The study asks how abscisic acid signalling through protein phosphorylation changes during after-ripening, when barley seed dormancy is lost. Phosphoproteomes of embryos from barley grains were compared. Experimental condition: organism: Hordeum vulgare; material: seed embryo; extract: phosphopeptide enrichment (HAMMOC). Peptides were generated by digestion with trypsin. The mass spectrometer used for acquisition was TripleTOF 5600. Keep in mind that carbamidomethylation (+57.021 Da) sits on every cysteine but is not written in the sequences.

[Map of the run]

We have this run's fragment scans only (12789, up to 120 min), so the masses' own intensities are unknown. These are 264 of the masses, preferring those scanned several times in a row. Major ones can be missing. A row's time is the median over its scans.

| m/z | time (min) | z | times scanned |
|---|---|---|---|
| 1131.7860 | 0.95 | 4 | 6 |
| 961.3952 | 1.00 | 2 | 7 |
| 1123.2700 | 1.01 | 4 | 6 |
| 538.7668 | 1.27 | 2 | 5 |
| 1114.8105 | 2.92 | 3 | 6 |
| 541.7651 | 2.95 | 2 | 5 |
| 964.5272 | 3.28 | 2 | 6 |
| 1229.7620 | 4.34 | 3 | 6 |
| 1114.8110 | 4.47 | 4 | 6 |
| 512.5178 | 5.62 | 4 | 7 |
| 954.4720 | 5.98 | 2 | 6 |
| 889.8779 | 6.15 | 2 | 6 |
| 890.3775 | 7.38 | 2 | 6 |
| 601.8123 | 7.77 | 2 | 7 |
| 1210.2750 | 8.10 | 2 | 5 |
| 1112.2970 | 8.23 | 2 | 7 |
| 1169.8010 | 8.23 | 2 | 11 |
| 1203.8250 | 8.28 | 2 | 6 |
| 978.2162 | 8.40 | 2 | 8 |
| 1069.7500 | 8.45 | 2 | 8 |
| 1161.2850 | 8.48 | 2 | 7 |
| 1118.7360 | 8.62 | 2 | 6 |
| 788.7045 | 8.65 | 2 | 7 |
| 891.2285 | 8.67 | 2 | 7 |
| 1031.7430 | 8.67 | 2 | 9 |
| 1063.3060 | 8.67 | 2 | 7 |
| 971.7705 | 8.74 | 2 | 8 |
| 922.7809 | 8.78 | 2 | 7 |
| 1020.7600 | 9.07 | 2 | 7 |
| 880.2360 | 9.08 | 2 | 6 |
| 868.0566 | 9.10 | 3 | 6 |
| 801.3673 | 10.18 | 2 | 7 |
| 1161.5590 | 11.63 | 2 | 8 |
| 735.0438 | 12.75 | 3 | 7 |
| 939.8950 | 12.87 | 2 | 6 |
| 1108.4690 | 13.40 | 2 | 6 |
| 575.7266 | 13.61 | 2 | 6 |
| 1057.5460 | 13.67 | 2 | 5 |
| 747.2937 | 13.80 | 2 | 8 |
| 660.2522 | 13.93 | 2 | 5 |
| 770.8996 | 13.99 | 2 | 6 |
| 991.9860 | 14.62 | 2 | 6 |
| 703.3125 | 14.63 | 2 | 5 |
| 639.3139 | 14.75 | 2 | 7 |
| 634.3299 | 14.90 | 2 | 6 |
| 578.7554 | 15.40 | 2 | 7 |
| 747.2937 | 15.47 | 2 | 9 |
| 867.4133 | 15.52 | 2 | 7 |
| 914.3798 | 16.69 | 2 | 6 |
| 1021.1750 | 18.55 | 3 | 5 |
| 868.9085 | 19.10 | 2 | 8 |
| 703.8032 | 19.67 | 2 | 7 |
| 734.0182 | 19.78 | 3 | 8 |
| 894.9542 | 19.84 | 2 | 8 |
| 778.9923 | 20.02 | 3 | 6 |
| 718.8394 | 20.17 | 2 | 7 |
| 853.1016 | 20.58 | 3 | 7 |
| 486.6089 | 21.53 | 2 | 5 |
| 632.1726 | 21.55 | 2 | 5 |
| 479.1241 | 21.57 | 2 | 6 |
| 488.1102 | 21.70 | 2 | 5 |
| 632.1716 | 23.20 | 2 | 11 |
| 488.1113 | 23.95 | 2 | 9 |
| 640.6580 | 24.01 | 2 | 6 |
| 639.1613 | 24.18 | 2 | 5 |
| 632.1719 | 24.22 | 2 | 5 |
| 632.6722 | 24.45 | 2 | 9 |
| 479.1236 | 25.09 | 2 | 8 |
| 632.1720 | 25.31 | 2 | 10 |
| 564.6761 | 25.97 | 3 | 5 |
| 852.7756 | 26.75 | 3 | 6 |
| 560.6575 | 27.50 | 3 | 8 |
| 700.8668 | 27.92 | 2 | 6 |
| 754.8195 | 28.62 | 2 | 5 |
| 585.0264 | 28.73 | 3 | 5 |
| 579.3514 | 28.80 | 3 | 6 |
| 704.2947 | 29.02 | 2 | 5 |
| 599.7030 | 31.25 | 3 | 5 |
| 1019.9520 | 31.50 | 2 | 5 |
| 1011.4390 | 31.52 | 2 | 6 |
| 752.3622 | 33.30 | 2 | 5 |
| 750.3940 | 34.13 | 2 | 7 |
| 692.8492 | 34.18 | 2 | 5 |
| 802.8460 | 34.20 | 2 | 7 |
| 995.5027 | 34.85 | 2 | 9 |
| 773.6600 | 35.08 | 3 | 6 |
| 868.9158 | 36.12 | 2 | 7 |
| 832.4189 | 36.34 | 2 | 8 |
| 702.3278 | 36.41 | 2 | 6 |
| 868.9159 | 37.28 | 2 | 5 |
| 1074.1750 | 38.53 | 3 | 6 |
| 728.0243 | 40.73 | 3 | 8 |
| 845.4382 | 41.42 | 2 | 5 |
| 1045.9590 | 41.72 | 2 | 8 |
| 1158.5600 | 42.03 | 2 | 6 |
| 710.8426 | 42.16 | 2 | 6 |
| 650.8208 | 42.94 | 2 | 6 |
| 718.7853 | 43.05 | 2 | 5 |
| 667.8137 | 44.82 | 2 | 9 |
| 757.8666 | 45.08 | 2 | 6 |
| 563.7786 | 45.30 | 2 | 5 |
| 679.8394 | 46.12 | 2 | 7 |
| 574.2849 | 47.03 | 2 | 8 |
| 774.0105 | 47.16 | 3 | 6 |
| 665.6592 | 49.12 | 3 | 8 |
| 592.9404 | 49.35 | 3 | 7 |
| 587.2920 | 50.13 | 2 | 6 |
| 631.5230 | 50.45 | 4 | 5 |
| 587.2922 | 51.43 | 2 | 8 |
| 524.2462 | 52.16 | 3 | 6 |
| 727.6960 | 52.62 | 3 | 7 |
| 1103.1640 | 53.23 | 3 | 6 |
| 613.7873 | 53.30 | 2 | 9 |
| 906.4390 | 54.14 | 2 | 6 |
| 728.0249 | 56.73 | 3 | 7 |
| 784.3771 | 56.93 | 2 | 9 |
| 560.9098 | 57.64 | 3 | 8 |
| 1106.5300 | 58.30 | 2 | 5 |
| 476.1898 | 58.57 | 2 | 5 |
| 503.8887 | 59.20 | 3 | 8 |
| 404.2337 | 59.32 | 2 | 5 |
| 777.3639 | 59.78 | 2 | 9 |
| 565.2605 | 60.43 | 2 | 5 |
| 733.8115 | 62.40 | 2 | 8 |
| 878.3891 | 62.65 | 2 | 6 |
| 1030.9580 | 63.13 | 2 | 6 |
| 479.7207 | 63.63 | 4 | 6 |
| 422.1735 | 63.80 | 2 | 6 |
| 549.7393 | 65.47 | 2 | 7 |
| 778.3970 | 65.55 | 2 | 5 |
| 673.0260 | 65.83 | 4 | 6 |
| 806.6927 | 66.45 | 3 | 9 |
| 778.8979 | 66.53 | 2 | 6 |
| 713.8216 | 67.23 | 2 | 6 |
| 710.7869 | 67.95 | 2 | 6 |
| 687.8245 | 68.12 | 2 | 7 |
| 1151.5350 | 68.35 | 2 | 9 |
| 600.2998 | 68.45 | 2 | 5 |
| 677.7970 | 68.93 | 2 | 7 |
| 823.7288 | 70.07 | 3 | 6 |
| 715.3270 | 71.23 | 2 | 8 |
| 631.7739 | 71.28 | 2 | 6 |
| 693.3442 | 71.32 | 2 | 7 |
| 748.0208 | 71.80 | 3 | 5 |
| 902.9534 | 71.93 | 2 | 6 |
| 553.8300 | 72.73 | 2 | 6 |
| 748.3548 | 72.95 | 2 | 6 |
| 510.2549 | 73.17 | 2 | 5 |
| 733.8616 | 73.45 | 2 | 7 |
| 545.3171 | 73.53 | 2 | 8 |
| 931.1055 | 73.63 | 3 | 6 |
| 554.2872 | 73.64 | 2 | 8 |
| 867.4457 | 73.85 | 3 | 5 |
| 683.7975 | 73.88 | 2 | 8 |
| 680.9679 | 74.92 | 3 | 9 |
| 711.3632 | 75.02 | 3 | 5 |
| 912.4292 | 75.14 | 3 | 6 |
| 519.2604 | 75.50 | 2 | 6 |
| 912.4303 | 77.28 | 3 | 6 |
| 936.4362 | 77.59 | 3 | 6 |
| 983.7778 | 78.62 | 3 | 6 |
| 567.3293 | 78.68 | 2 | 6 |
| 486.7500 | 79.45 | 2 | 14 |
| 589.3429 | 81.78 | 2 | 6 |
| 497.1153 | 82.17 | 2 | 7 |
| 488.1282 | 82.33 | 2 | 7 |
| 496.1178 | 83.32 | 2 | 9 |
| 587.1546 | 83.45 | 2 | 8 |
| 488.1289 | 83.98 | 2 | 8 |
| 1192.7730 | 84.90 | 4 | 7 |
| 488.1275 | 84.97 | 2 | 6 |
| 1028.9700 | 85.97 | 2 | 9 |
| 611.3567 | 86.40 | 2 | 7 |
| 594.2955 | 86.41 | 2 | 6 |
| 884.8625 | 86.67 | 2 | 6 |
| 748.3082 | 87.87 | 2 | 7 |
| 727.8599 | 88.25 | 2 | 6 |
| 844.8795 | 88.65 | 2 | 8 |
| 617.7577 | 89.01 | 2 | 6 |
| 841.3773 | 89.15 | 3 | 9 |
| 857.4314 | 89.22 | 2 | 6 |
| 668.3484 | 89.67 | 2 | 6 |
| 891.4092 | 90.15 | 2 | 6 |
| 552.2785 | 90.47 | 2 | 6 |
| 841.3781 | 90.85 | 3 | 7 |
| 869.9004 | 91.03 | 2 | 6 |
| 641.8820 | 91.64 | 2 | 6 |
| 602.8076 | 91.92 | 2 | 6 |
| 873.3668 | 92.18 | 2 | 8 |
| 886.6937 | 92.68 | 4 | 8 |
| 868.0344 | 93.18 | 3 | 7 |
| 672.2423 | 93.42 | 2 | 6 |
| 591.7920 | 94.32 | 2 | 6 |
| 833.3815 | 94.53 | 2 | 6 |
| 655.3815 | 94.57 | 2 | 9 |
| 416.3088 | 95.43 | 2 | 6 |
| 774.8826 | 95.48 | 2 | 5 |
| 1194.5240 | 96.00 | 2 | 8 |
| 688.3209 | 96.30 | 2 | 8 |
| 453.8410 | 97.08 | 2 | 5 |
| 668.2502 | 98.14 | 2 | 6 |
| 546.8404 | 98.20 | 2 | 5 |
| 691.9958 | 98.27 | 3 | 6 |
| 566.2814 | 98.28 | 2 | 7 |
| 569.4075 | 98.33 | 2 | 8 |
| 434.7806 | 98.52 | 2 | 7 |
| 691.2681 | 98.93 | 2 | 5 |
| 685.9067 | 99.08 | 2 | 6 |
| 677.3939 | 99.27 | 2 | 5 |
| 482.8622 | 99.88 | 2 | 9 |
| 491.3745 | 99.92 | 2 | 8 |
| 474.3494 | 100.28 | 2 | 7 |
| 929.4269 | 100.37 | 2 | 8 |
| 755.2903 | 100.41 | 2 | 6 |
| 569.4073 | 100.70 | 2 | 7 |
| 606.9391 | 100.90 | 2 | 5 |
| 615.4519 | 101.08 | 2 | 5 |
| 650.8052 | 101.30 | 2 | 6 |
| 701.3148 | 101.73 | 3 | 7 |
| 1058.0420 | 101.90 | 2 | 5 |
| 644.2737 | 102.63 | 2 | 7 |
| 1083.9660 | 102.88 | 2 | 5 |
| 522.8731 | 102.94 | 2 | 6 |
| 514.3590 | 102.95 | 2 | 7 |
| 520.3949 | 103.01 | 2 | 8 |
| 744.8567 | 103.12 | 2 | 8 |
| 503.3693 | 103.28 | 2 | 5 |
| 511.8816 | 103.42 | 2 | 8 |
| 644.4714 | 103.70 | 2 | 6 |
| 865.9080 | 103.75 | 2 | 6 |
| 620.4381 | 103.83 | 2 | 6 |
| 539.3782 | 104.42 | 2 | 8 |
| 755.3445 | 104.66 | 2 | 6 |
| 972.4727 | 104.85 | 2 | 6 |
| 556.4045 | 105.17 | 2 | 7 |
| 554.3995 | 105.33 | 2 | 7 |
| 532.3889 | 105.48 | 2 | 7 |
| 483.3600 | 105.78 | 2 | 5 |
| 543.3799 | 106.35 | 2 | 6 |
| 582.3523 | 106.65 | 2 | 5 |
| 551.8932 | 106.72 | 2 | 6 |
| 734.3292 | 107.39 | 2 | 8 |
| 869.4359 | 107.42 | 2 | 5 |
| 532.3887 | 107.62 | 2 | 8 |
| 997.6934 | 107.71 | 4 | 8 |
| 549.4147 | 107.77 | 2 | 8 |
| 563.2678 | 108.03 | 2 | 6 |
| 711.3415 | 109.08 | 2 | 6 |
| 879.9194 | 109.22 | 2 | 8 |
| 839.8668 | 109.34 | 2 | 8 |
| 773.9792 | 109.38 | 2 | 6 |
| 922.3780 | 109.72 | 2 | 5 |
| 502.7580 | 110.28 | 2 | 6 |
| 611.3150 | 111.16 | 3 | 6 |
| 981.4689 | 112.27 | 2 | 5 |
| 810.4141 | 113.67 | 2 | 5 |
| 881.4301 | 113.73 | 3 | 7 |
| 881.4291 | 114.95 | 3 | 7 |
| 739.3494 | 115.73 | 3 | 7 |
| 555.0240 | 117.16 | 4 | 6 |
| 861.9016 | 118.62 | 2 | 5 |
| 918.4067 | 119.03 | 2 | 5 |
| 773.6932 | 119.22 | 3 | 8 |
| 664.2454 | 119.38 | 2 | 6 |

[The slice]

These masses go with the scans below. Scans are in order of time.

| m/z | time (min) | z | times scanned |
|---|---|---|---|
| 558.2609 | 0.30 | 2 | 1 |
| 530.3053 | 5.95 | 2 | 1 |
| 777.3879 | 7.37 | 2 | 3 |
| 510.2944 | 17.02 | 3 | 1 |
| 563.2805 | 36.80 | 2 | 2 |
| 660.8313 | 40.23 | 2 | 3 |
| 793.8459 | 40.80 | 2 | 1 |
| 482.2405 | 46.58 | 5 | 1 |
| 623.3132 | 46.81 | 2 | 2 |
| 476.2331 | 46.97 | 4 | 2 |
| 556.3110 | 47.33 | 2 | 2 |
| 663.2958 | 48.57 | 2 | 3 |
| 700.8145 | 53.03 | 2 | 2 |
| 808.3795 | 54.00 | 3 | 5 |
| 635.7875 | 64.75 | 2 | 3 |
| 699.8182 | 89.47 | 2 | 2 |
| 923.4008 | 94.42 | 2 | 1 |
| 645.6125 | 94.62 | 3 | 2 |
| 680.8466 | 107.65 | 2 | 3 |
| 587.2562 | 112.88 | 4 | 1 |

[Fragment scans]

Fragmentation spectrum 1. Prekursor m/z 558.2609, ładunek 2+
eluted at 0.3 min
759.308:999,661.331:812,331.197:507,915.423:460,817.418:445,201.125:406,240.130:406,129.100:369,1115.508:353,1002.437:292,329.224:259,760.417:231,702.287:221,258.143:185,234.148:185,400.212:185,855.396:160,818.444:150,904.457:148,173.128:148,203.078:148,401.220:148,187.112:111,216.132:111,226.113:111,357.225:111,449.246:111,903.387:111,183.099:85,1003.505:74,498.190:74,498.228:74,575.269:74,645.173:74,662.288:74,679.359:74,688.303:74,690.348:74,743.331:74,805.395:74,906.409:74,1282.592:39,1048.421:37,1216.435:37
Ion assignments:
- y7, 759.31
- y7-H3PO4, 661.33
- y3, 331.20
- y9-H3PO4, 817.42
- b2, 201.13
- b3-H2O, 240.13
- precursor, 1115.51
- y10, 1002.44
- y6, 702.29
- b3, 258.14
- y2, 234.15
- y4-H3PO4, 400.21
- y10-H3PO4, 904.46
- a2, 173.13
- y2-H2O, 216.13
- y4, 498.19
Sequence: LSGVGGFS[Phospho]PSK
Confidence: very strong

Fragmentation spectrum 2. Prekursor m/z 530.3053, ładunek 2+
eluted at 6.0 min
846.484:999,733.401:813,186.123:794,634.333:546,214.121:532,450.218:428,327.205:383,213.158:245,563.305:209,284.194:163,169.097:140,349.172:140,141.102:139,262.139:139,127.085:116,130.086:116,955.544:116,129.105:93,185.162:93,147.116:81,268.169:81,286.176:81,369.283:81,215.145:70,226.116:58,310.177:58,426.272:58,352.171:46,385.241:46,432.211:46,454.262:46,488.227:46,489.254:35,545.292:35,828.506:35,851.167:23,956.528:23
Ion assignments:
- y8, 846.48
- y7, 733.40
- a2, 186.12
- y6, 634.33
- b2, 214.12
- y4, 450.22
- b3, 327.21
- int. VI, 213.16
- y5, 563.31
- y3, 349.17
- y2, 262.14
- y1-NH3, 130.09
- int. AIT, 286.18
- b3-NH3, 310.18
- b4, 426.27
- int. VAIT, 385.24
- y4-H2O, 432.21
- y5-H2O, 545.29
Sequence: NVIVAITSDK
Confidence: very strong

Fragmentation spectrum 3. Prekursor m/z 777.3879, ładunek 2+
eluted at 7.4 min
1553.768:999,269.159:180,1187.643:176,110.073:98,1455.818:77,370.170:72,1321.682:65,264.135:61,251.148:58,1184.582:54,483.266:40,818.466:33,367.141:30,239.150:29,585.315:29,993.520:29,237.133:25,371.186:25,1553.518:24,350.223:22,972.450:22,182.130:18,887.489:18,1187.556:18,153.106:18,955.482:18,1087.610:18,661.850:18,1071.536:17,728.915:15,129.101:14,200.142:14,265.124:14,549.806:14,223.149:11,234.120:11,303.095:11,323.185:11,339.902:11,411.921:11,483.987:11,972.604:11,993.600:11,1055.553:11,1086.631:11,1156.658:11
Ion assignments:
- b3-H3PO4, 269.16
- y11, 1187.64
- imm H, 110.07
- y3, 370.17
- b12, 1321.68
- y4, 483.27
- b3, 367.14
- y11-H2O(2+), 585.32
- y9, 993.52
- int. VLH, 350.22
- b9, 972.45
- b2-H2O, 182.13
- b10, 1071.54
- b2, 200.14
- b11-H3PO4, 1086.63
Sequence: KAS[Phospho]PPPQSVVLHVD
Confidence: very strong

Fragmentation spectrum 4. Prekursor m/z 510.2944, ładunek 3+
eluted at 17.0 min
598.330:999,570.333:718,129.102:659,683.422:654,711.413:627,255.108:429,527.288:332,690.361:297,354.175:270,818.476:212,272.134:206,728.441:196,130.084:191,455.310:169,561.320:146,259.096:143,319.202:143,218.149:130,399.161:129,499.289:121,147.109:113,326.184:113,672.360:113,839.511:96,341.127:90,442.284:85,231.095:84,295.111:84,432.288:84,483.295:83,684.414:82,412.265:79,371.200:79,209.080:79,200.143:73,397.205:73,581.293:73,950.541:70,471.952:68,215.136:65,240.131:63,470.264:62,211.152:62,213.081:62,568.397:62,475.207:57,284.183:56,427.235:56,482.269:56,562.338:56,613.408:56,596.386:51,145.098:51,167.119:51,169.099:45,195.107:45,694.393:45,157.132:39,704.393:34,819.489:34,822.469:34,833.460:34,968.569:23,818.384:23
Ion assignments:
- b6, 598.33
- a6, 570.33
- y1-H2O, 129.10
- a7, 683.42
- b7, 711.41
- b2-NH3, 255.11
- b5, 527.29
- y6, 690.36
- b3-NH3, 354.18
- y7, 818.48
- b2, 272.13
- y1-NH3, 130.08
- y5, 561.32
- y3, 319.20
- y2, 218.15
- y6-H2O, 672.36
- b8, 839.51
- y4, 432.29
- int. RVVG, 412.27
- b3, 371.20
- b6-NH3, 581.29
- b9-H2O, 950.54
- y13(3+), 471.95
- int. LT, 215.14
- b4, 470.26
- b7-NH3, 694.39
- b8-NH3, 822.47
- b9, 968.57
Sequence: DRVVGAIKEELTAK
Confidence: very strong

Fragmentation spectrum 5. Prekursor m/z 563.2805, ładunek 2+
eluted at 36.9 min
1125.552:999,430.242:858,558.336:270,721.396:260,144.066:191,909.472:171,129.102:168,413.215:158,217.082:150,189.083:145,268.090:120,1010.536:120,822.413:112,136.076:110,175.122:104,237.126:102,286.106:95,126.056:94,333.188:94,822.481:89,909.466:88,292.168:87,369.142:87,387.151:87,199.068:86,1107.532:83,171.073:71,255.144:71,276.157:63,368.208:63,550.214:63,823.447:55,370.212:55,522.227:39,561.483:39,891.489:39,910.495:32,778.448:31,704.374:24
Ion assignments:
- precursor, 1125.55
- y4, 430.24
- y5, 558.34
- y6, 721.40
- y8, 909.47
- y4-NH3, 413.22
- b2, 217.08
- a2, 189.08
- y9, 1010.54
- imm Y, 136.08
- y1, 175.12
- b3-H2O, 286.11
- y3, 333.19
- int. YK, 292.17
- b4-H2O, 387.15
- b2-H2O, 199.07
- b5-H2O, 550.21
- y6-NH3, 704.37
Sequence: DTSTYKPGTR
Confidence: very strong

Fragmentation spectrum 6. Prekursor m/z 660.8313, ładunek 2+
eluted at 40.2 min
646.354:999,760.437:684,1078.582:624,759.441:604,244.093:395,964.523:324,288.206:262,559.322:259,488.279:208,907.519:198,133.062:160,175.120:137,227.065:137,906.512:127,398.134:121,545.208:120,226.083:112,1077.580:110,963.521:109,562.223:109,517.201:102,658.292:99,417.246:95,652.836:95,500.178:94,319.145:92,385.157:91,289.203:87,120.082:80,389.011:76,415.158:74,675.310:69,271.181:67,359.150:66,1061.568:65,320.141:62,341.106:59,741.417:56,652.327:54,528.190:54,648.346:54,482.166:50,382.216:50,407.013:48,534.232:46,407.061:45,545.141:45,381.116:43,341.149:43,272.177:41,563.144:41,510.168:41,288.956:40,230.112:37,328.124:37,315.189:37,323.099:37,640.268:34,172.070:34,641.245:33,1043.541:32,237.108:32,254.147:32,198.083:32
Ion assignments:
- y6, 646.35
- y7, 759.44
- b2, 244.09
- y2, 288.21
- y5, 559.32
- y4, 488.28
- y1, 175.12
- b2-NH3, 227.07
- y8, 906.51
- b4-NH3, 398.13
- b5-NH3, 545.21
- b2-H2O, 226.08
- y10, 1077.58
- y9, 963.52
- b5, 562.22
- b6-NH3, 658.29
- y3, 417.25
- imm F, 120.08
- b4, 415.16
- b6, 675.31
- y2-NH3, 271.18
- b3-NH3, 341.11
- y7-H2O, 741.42
- precursor-NH3(2+), 652.33
- a5, 534.23
- int. SAA, 230.11
Sequence: DQNGFISAAELR
Confidence: very strong

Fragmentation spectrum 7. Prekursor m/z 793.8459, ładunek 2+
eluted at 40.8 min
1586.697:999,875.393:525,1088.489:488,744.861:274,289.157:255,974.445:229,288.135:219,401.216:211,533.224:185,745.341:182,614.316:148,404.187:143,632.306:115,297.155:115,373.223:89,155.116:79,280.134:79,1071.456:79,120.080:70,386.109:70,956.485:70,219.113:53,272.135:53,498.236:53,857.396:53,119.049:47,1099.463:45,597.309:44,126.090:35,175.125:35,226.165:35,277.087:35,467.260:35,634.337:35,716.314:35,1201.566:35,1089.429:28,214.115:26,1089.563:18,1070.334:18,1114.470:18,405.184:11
Ion assignments:
- y7, 875.39
- y9, 1088.49
- precursor-H3PO4(2+), 744.86
- y2, 289.16
- y8, 974.45
- b3-H3PO4, 288.14
- b4-H3PO4, 401.22
- y4, 533.22
- b6-H3PO4, 614.32
- y3, 404.19
- y5, 632.31
- y9-NH3, 1071.46
- imm F, 120.08
- b3, 386.11
- b9-H3PO4, 956.49
- b2, 219.11
- y2-NH3, 272.14
- b8-H3PO4, 857.40
- y10, 1201.57
- int. NV, 214.12
Sequence: FAS[Phospho]INVENVEDNR
Confidence: very strong

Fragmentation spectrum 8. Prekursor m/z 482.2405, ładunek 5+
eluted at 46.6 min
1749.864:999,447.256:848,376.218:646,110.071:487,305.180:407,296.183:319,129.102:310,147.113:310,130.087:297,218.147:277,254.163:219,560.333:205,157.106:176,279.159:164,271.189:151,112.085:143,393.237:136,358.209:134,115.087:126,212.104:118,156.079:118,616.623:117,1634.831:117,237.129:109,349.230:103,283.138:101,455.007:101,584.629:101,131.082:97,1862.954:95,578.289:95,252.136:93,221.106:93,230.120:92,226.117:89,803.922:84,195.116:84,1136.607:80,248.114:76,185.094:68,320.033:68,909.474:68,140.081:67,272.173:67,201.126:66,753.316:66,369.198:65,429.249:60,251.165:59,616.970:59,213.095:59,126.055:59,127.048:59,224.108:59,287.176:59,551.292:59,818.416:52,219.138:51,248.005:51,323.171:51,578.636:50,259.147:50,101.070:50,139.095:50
Ion assignments:
- b17-H3PO4, 1749.86
- y5, 447.26
- y4, 376.22
- imm H, 110.07
- y3, 305.18
- b2-NH3, 296.18
- y1-H2O, 129.10
- y1, 147.11
- y1-NH3, 130.09
- y2, 218.15
- b4(2+), 254.16
- y6, 560.33
- b2(2+), 157.11
- imm R-NH3, 112.09
- b3-NH3, 393.24
- y4-H2O, 358.21
- b17(3+), 616.62
- b16-H3PO4, 1634.83
- b18-H3PO4, 1862.95
- int. PQ, 226.12
- b9-NH3, 1136.61
- int. PS, 185.09
- y2-NH3, 201.13
- y5-H2O, 429.25
- y3-H2O, 287.18
- int. PPQ, 323.17
- imm Q, 101.07
Sequence: RRPPPQQHRPSGGGS[Phospho]GDLAASAK
Confidence: weak
Also possible: RRPPPQQHRPS[Phospho]GGGSGDLAASAK [weak]

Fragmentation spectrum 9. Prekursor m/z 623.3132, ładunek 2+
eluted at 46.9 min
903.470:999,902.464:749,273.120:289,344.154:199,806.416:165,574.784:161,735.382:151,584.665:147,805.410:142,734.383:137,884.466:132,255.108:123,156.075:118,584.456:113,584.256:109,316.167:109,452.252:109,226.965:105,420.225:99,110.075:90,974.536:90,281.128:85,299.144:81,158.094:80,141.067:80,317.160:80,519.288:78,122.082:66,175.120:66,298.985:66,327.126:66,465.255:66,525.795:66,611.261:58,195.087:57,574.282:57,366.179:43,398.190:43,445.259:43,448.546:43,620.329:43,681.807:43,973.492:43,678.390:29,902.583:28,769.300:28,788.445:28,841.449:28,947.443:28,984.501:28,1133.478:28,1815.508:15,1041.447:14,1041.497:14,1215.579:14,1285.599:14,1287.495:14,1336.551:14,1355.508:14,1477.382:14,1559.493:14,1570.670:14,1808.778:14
Ion assignments:
- y10, 902.46
- b3, 273.12
- b4, 344.15
- y9, 805.41
- y8, 734.38
- y10-H2O, 884.47
- b3-H2O, 255.11
- y4, 420.23
- y1-NH3, 158.09
- b2-H2O, 141.07
- y5, 519.29
- y1, 175.12
- b4-NH3, 327.13
- y6, 620.33
- y11, 973.49
Sequence: GTNAPAGGTVASSR
Confidence: very strong

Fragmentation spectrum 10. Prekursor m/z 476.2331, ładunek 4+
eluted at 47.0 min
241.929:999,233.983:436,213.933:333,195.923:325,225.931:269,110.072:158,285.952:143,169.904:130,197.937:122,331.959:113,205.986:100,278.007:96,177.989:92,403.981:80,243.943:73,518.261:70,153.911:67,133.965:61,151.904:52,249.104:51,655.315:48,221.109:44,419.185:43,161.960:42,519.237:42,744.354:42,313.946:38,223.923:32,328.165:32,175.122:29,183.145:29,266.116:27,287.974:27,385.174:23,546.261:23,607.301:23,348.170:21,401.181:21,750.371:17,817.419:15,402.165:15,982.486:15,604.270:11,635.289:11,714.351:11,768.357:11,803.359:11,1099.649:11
Ion assignments:
- imm H, 110.07
- y4, 518.26
- y5, 655.32
- y3, 419.19
- b8(2+), 519.24
- y5(2+), 328.17
- y1, 175.12
- b3-H2O, 385.17
- y13(3+), 546.26
- y3-H2O, 401.18
- y12(2+), 750.37
- y3-NH3, 402.17
- b6, 803.36
Sequence: HQHEDRPHPLHVEDR
Confidence: strong

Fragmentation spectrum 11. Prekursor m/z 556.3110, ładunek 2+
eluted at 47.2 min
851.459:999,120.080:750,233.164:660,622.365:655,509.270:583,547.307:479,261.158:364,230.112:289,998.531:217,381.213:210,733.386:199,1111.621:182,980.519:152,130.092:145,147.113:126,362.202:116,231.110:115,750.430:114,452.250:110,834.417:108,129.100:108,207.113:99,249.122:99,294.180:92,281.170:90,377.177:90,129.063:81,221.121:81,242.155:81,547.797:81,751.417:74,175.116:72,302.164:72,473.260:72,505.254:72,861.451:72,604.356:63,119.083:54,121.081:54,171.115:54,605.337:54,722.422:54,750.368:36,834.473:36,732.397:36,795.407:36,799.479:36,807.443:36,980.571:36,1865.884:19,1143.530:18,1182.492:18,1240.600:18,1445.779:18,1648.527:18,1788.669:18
Ion assignments:
- y8, 851.46
- imm F, 120.08
- a2, 233.16
- y5, 509.27
- precursor-H2O(2+), 547.31
- b2, 261.16
- int. TQ, 230.11
- y9, 998.53
- y3, 381.21
- y7-NH3, 733.39
- y9-H2O, 980.52
- y1, 147.11
- b3, 362.20
- int. FT-H2O, 231.11
- y4, 452.25
- int. FT, 249.12
- y2, 294.18
- precursor-NH3(2+), 547.80
- y6-NH3, 605.34
- y7-H2O, 732.40
Sequence: LFTQLGASFK
Confidence: very strong

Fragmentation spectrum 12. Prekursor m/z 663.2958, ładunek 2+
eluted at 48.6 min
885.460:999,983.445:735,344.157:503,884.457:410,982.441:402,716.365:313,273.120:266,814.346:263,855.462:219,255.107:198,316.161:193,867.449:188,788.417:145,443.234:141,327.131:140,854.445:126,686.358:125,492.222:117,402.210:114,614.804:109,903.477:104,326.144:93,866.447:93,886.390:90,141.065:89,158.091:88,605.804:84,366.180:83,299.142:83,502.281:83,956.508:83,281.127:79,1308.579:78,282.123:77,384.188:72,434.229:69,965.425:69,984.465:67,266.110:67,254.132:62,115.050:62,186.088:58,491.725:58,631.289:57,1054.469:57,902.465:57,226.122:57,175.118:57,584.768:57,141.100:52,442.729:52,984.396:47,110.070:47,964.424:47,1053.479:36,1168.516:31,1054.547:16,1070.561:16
Ion assignments:
- b4, 344.16
- y10-H3PO4, 884.46
- y10, 982.44
- y8-H3PO4, 716.37
- b3, 273.12
- y8, 814.35
- b3-H2O, 255.11
- a4, 316.16
- b4-NH3, 327.13
- y4-H3PO4, 402.21
- b4-H2O, 326.14
- b2-H2O, 141.07
- y1-NH3, 158.09
- int. TNAP, 384.19
- y10-NH3, 965.43
- b12, 984.47
- int. AGG, 186.09
- y10(2+), 491.73
- y1, 175.12
- y10-H3PO4(2+), 442.73
- y10-H2O, 964.42
- y11, 1053.48
Sequence: GTNAPAGGTVASS[Phospho]R
Confidence: weak
Also possible: GTNAPAGGTVAS[Phospho]SR [weak]; GTNAPAGGT[Phospho]VASSR [very weak]

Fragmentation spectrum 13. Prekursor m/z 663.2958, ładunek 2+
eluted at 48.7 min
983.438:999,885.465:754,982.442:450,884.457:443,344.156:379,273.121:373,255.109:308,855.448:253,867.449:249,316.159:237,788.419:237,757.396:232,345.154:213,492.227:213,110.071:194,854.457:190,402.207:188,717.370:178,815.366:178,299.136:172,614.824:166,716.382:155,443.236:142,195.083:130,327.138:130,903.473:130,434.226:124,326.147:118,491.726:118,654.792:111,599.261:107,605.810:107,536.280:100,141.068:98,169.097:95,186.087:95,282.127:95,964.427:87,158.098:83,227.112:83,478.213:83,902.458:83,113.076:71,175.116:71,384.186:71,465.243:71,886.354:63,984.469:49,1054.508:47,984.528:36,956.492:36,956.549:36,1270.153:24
Against scan 9, this peptide measures about 79.97 Da heavier. The peaks in common include that scan's b3, b4 and y1. Shifted by that mass: that scan's y5 to 599.26, y10 to 982.44.
Ion assignments:
- y10, 982.44
- y10-H3PO4, 884.46
- b4, 344.16
- b3, 273.12
- b3-H2O, 255.11
- y4-H3PO4, 402.21
- y8-H3PO4, 716.38
- b4-H2O, 326.15
- y10(2+), 491.73
- precursor-NH3(2+), 654.79
- y5, 599.26
- b2-H2O, 141.07
- int. AGG, 186.09
- y10-H2O, 964.43
- y1, 175.12
- b12, 984.47
Sequence: GTNAPAGGTVASS[Phospho]R
Confidence: weak
Also possible: GTNAPAGGTVAS[Phospho]SR [weak]

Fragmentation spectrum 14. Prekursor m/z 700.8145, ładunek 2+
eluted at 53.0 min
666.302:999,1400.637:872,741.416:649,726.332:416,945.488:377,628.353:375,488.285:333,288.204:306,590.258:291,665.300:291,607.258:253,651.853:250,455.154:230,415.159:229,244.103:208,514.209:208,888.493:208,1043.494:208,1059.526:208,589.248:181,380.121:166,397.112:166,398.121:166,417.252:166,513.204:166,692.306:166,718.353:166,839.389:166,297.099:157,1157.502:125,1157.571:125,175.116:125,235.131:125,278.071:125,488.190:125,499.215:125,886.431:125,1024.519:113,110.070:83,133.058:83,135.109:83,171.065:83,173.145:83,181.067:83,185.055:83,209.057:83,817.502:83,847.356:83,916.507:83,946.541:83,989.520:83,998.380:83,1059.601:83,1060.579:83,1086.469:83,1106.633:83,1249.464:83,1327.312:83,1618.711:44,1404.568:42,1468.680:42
Compared with scan 6, this peptide measures about 79.97 Da heavier. The peaks in common include scan 6's b4, y1, y2, y3 and y4. Shifted by that mass: that scan's y6 to 726.33, y7 to 839.39, y9 to 1043.49.
Ion assignments:
- y7-H3PO4, 741.42
- y6, 726.33
- y6-H3PO4, 628.35
- y4, 488.29
- y2, 288.20
- b4, 415.16
- y8-H3PO4, 888.49
- y9, 1043.49
- y3, 417.25
- precursor-NH3(2+), 692.31
- y7, 839.39
- y1, 175.12
Sequence: DQNGFIS[Phospho]AAELR
Confidence: very strong

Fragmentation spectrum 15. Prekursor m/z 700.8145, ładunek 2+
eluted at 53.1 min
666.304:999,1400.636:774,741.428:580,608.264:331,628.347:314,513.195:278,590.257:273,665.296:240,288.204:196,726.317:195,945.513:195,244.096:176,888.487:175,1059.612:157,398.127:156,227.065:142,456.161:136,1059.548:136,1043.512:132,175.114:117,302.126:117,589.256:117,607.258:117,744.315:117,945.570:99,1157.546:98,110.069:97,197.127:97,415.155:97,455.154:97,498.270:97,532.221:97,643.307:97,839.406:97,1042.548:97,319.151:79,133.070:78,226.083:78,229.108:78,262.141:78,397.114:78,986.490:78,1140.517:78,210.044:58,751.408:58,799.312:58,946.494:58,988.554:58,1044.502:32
Same precursor as scan 14 and at about the same time. The peaks in common include that scan's b4, y2, y6, y7 and y9.
Ion assignments:
- precursor, 1400.64
- y7-H3PO4, 741.43
- y6-H3PO4, 628.35
- y2, 288.20
- y6, 726.32
- y9-H3PO4, 945.51
- b2, 244.10
- y8-H3PO4, 888.49
- b4-NH3, 398.13
- b2-NH3, 227.07
- y10-H3PO4, 1059.55
- y9, 1043.51
- y10, 1157.55
- b4, 415.16
- y11(2+), 643.31
- y7, 839.41
- b2-H2O, 226.08
- y8, 986.49
- y10-NH3, 1140.52
Sequence: DQNGFIS[Phospho]AAELR
Confidence: very strong

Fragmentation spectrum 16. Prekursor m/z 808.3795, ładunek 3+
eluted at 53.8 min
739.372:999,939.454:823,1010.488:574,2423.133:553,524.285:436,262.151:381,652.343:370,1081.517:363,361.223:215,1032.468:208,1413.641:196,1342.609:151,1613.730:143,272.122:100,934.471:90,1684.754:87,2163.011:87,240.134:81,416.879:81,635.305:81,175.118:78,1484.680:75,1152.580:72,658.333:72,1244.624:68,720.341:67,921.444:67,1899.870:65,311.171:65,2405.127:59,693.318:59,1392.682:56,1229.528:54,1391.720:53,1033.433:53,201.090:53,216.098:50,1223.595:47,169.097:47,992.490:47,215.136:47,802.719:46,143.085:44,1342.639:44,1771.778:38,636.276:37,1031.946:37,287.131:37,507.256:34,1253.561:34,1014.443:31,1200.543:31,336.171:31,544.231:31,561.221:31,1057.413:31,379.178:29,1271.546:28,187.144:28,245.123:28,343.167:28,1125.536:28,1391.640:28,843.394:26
Ion assignments:
- y6, 739.37
- y8, 939.45
- y9, 1010.49
- precursor, 2423.13
- y4, 524.29
- y2, 262.15
- y5, 652.34
- y10, 1081.52
- y3, 361.22
- b14, 1413.64
- b13, 1342.61
- b16, 1613.73
- int. AAE, 272.12
- b9-H3PO4, 934.47
- b17, 1684.75
- int. PAA, 240.13
- y5-NH3, 635.31
- y1, 175.12
- b15, 1484.68
- y11, 1152.58
- b14-H3PO4(2+), 658.33
- b13-H3PO4, 1244.62
- y8-H2O, 921.44
- b19, 1899.87
- int. PAAA, 311.17
- int. SQ, 216.10
- y12, 1223.60
- int. PA, 169.10
- y9-H2O, 992.49
- b2, 215.14
- precursor-NH3(3+), 802.72
- b18, 1771.78
- b12(2+), 636.28
- b20(2+), 1031.95
- y4-NH3, 507.26
- b12-H2O, 1253.56
- b9-H2O, 1014.44
- b11, 1200.54
- b12, 1271.55
- a2, 187.14
- y2-NH3, 245.12
Sequence: LTSES[Phospho]PTHVPAAAAAEASQYVSR
Confidence: moderate
Also possible: LTS[Phospho]ESPTHVPAAAAAEASQYVSR [very weak]; LTSESPT[Phospho]HVPAAAAAEASQYVSR [very weak]

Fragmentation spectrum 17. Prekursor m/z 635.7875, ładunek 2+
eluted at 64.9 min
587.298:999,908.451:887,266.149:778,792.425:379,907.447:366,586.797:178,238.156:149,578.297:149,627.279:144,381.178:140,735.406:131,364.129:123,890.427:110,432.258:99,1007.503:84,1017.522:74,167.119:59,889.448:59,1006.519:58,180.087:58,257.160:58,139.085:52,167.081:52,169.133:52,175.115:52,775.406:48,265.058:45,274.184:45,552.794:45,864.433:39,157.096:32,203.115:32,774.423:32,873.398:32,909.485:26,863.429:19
Ion assignments:
- b3-H3PO4, 266.15
- y8, 792.43
- y9, 907.45
- precursor-H3PO4(2+), 586.80
- precursor-NH3(2+), 627.28
- b4-H3PO4, 381.18
- y7, 735.41
- b3, 364.13
- y9-NH3, 890.43
- y4, 432.26
- y9-H2O, 889.45
- y10, 1006.52
- y2-NH3, 257.16
- b2-H3PO4, 167.08
- y8-NH3, 775.41
- b2, 265.06
- y2, 274.18
- y8-H2O, 774.42
Sequence: S[Phospho]PVDGTTTGTVR
Confidence: very strong

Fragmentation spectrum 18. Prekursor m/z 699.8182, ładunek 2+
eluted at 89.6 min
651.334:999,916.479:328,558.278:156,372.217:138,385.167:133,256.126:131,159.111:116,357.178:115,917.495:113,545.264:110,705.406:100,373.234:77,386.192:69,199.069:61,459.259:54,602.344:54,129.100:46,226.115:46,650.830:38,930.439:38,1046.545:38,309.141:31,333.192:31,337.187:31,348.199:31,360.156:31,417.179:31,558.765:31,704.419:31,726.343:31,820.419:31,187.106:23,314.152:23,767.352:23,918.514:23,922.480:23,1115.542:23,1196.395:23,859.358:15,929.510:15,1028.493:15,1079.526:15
Ion assignments:
- y8, 916.48
- y3, 372.22
- b4-H3PO4, 385.17
- b3-H3PO4, 256.13
- a2, 159.11
- precursor-H3PO4(2+), 650.83
- int. FGK, 333.19
- int. PDF, 360.16
- int. PDFG, 417.18
- y6, 704.42
- b2, 187.11
- y9-NH3, 1028.49
Sequence: SVS[Phospho]EPDFGKPQK
Confidence: weak
Also possible: S[Phospho]VSEPDFGKPQK [very weak]

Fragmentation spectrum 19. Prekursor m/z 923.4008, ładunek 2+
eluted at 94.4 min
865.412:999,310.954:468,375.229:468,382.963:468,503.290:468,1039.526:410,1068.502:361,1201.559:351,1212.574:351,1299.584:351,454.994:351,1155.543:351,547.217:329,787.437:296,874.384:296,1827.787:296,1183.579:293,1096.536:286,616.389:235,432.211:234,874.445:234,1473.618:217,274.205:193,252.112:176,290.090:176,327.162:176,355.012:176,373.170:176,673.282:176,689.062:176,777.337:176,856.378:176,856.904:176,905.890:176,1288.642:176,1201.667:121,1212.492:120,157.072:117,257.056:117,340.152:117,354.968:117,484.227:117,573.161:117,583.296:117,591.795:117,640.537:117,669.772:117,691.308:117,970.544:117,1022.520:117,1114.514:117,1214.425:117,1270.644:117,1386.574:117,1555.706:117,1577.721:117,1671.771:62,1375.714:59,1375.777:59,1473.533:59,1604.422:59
Ion assignments:
- y3, 375.23
- y4, 503.29
- y12, 1299.58
- y7, 787.44
- y5, 616.39
- y14, 1473.62
- b4, 373.17
- b8-H3PO4, 673.28
- y13-H3PO4, 1288.64
- y13, 1386.57
- y16-H3PO4, 1577.72
Sequence: GLSDSSS[Phospho]GSSNGNLQTVR
Confidence: very weak
Also possible: GLSDSSSGSS[Phospho]NGNLQTVR [very weak]; GLSDSSSGS[Phospho]SNGNLQTVR [very weak]; GLSDSS[Phospho]SGSSNGNLQTVR [very weak]

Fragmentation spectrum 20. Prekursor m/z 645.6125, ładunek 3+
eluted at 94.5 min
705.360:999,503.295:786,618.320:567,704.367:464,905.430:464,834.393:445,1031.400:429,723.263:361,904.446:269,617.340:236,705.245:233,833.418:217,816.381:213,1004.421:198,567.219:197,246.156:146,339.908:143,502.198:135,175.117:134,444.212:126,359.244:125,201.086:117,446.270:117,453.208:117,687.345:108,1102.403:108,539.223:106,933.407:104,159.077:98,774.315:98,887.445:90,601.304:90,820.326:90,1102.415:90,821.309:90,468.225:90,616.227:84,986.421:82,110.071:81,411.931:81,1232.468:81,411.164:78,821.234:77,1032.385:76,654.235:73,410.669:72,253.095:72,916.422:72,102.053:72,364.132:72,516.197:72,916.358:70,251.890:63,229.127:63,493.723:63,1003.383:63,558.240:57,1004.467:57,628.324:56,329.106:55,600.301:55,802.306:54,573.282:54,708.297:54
Ion assignments:
- y5, 503.30
- y7, 704.37
- b9, 1031.40
- b7-H3PO4, 723.26
- y9, 904.45
- y6, 617.34
- y8, 833.42
- y8-NH3, 816.38
- b5, 567.22
- y2, 246.16
- y1, 175.12
- y9-NH3(2+), 444.21
- y3, 359.24
- int. AE, 201.09
- y4, 446.27
- y7-NH3, 687.35
- a5, 539.22
- b9-H3PO4, 933.41
- a2, 159.08
- b8-H3PO4, 820.33
- b10, 1102.42
- b11(2+), 616.23
- imm H, 110.07
- b7, 821.23
- b6, 654.24
- b8-H3PO4(2+), 410.67
- int. DH, 253.10
- b9(2+), 516.20
- y2-NH3, 229.13
- a9, 1003.38
- y6-NH3, 600.30
Sequence: DAQDHSS[Phospho]PLAESNGSLAR
Confidence: moderate
Also possible: DAQDHS[Phospho]SPLAESNGSLAR [very weak]

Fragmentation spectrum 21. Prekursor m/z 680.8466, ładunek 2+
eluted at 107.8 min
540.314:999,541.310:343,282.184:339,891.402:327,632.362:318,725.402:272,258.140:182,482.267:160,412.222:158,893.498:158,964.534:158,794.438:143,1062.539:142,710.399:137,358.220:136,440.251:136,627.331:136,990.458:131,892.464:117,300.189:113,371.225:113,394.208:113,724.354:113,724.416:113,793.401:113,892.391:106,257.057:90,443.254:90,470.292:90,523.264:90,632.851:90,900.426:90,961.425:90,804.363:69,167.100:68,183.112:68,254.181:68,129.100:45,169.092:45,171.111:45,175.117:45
Ion assignments:
- y5, 540.31
- b3-H2O, 282.18
- y8, 891.40
- y2-NH3, 258.14
- y10-H3PO4(2+), 482.27
- y9, 990.46
- y9-H3PO4, 892.46
- b3, 300.19
- b4, 371.23
- int. PPAQ, 394.21
- y8-H3PO4, 793.40
- y4, 443.25
- b5, 470.29
- b9-H2O, 900.43
- y7, 804.36
- b2-H2O, 183.11
- y1-H2O, 129.10
- int. VA, 171.11
Sequence: ISVAVSPS[Phospho]PPAQK
Confidence: moderate
Also possible: ISVAVS[Phospho]PSPPAQK [very weak]

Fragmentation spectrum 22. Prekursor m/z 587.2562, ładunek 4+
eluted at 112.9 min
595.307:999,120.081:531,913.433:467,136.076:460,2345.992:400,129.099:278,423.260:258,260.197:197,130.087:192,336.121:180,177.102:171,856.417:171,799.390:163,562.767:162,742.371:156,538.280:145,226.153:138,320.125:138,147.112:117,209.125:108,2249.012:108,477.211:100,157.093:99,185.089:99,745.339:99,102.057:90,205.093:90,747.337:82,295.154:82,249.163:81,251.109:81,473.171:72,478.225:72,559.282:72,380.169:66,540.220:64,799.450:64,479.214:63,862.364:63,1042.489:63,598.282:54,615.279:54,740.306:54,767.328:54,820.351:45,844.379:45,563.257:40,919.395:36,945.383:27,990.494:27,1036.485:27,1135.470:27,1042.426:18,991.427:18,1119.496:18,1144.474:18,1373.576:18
Ion assignments:
- y5, 595.31
- imm F, 120.08
- y9, 913.43
- imm Y, 136.08
- precursor, 2345.99
- y3, 423.26
- y2, 260.20
- y1-NH3, 130.09
- y8, 856.42
- y7, 799.39
- precursor-H3PO4(4+), 562.77
- y6, 742.37
- y4, 538.28
- b2, 226.15
- int. FGD, 320.13
- y1, 147.11
- b2-NH3, 209.13
- b9-H3PO4, 747.34
- y10, 1042.49
- b12-H3PO4, 1119.50
- y13, 1373.58
Sequence: KPS[Phospho]GGSHGGKDESEGGGFGDYLK
Confidence: weak
Also possible: KPSGGS[Phospho]HGGKDESEGGGFGDYLK [weak]

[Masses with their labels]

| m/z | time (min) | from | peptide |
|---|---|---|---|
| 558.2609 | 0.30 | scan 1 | LSGVGGFS[Phospho]PSK |
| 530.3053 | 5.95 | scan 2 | NVIVAITSDK |
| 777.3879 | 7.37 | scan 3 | KAS[Phospho]PPPQSVVLHVD |
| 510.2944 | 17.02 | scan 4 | DRVVGAIKEELTAK |
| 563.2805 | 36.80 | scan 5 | DTSTYKPGTR |
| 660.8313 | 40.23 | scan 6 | DQNGFISAAELR |
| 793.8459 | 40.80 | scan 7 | FAS[Phospho]INVENVEDNR |
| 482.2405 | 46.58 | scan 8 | RRPPPQQHRPSGGGS[Phospho]GDLAASAK (site uncertain) |
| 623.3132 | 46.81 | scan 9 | GTNAPAGGTVASSR |
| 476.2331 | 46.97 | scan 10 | HQHEDRPHPLHVEDR |
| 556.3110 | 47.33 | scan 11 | LFTQLGASFK |
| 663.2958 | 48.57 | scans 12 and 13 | GTNAPAGGTVASS[Phospho]R (site uncertain) |
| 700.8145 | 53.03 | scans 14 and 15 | DQNGFIS[Phospho]AAELR |
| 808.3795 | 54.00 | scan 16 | LTSES[Phospho]PTHVPAAAAAEASQYVSR (site uncertain) |
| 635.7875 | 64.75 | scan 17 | S[Phospho]PVDGTTTGTVR |
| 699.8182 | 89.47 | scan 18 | SVS[Phospho]EPDFGKPQK (site uncertain) |
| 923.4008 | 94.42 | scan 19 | GLSDSSS[Phospho]GSSNGNLQTVR (site uncertain) |
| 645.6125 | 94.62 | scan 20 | DAQDHSS[Phospho]PLAESNGSLAR (site uncertain) |
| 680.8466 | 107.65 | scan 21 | ISVAVSPS[Phospho]PPAQK (site uncertain) |
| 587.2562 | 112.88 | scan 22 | KPS[Phospho]GGSHGGKDESEGGGFGDYLK (site uncertain) |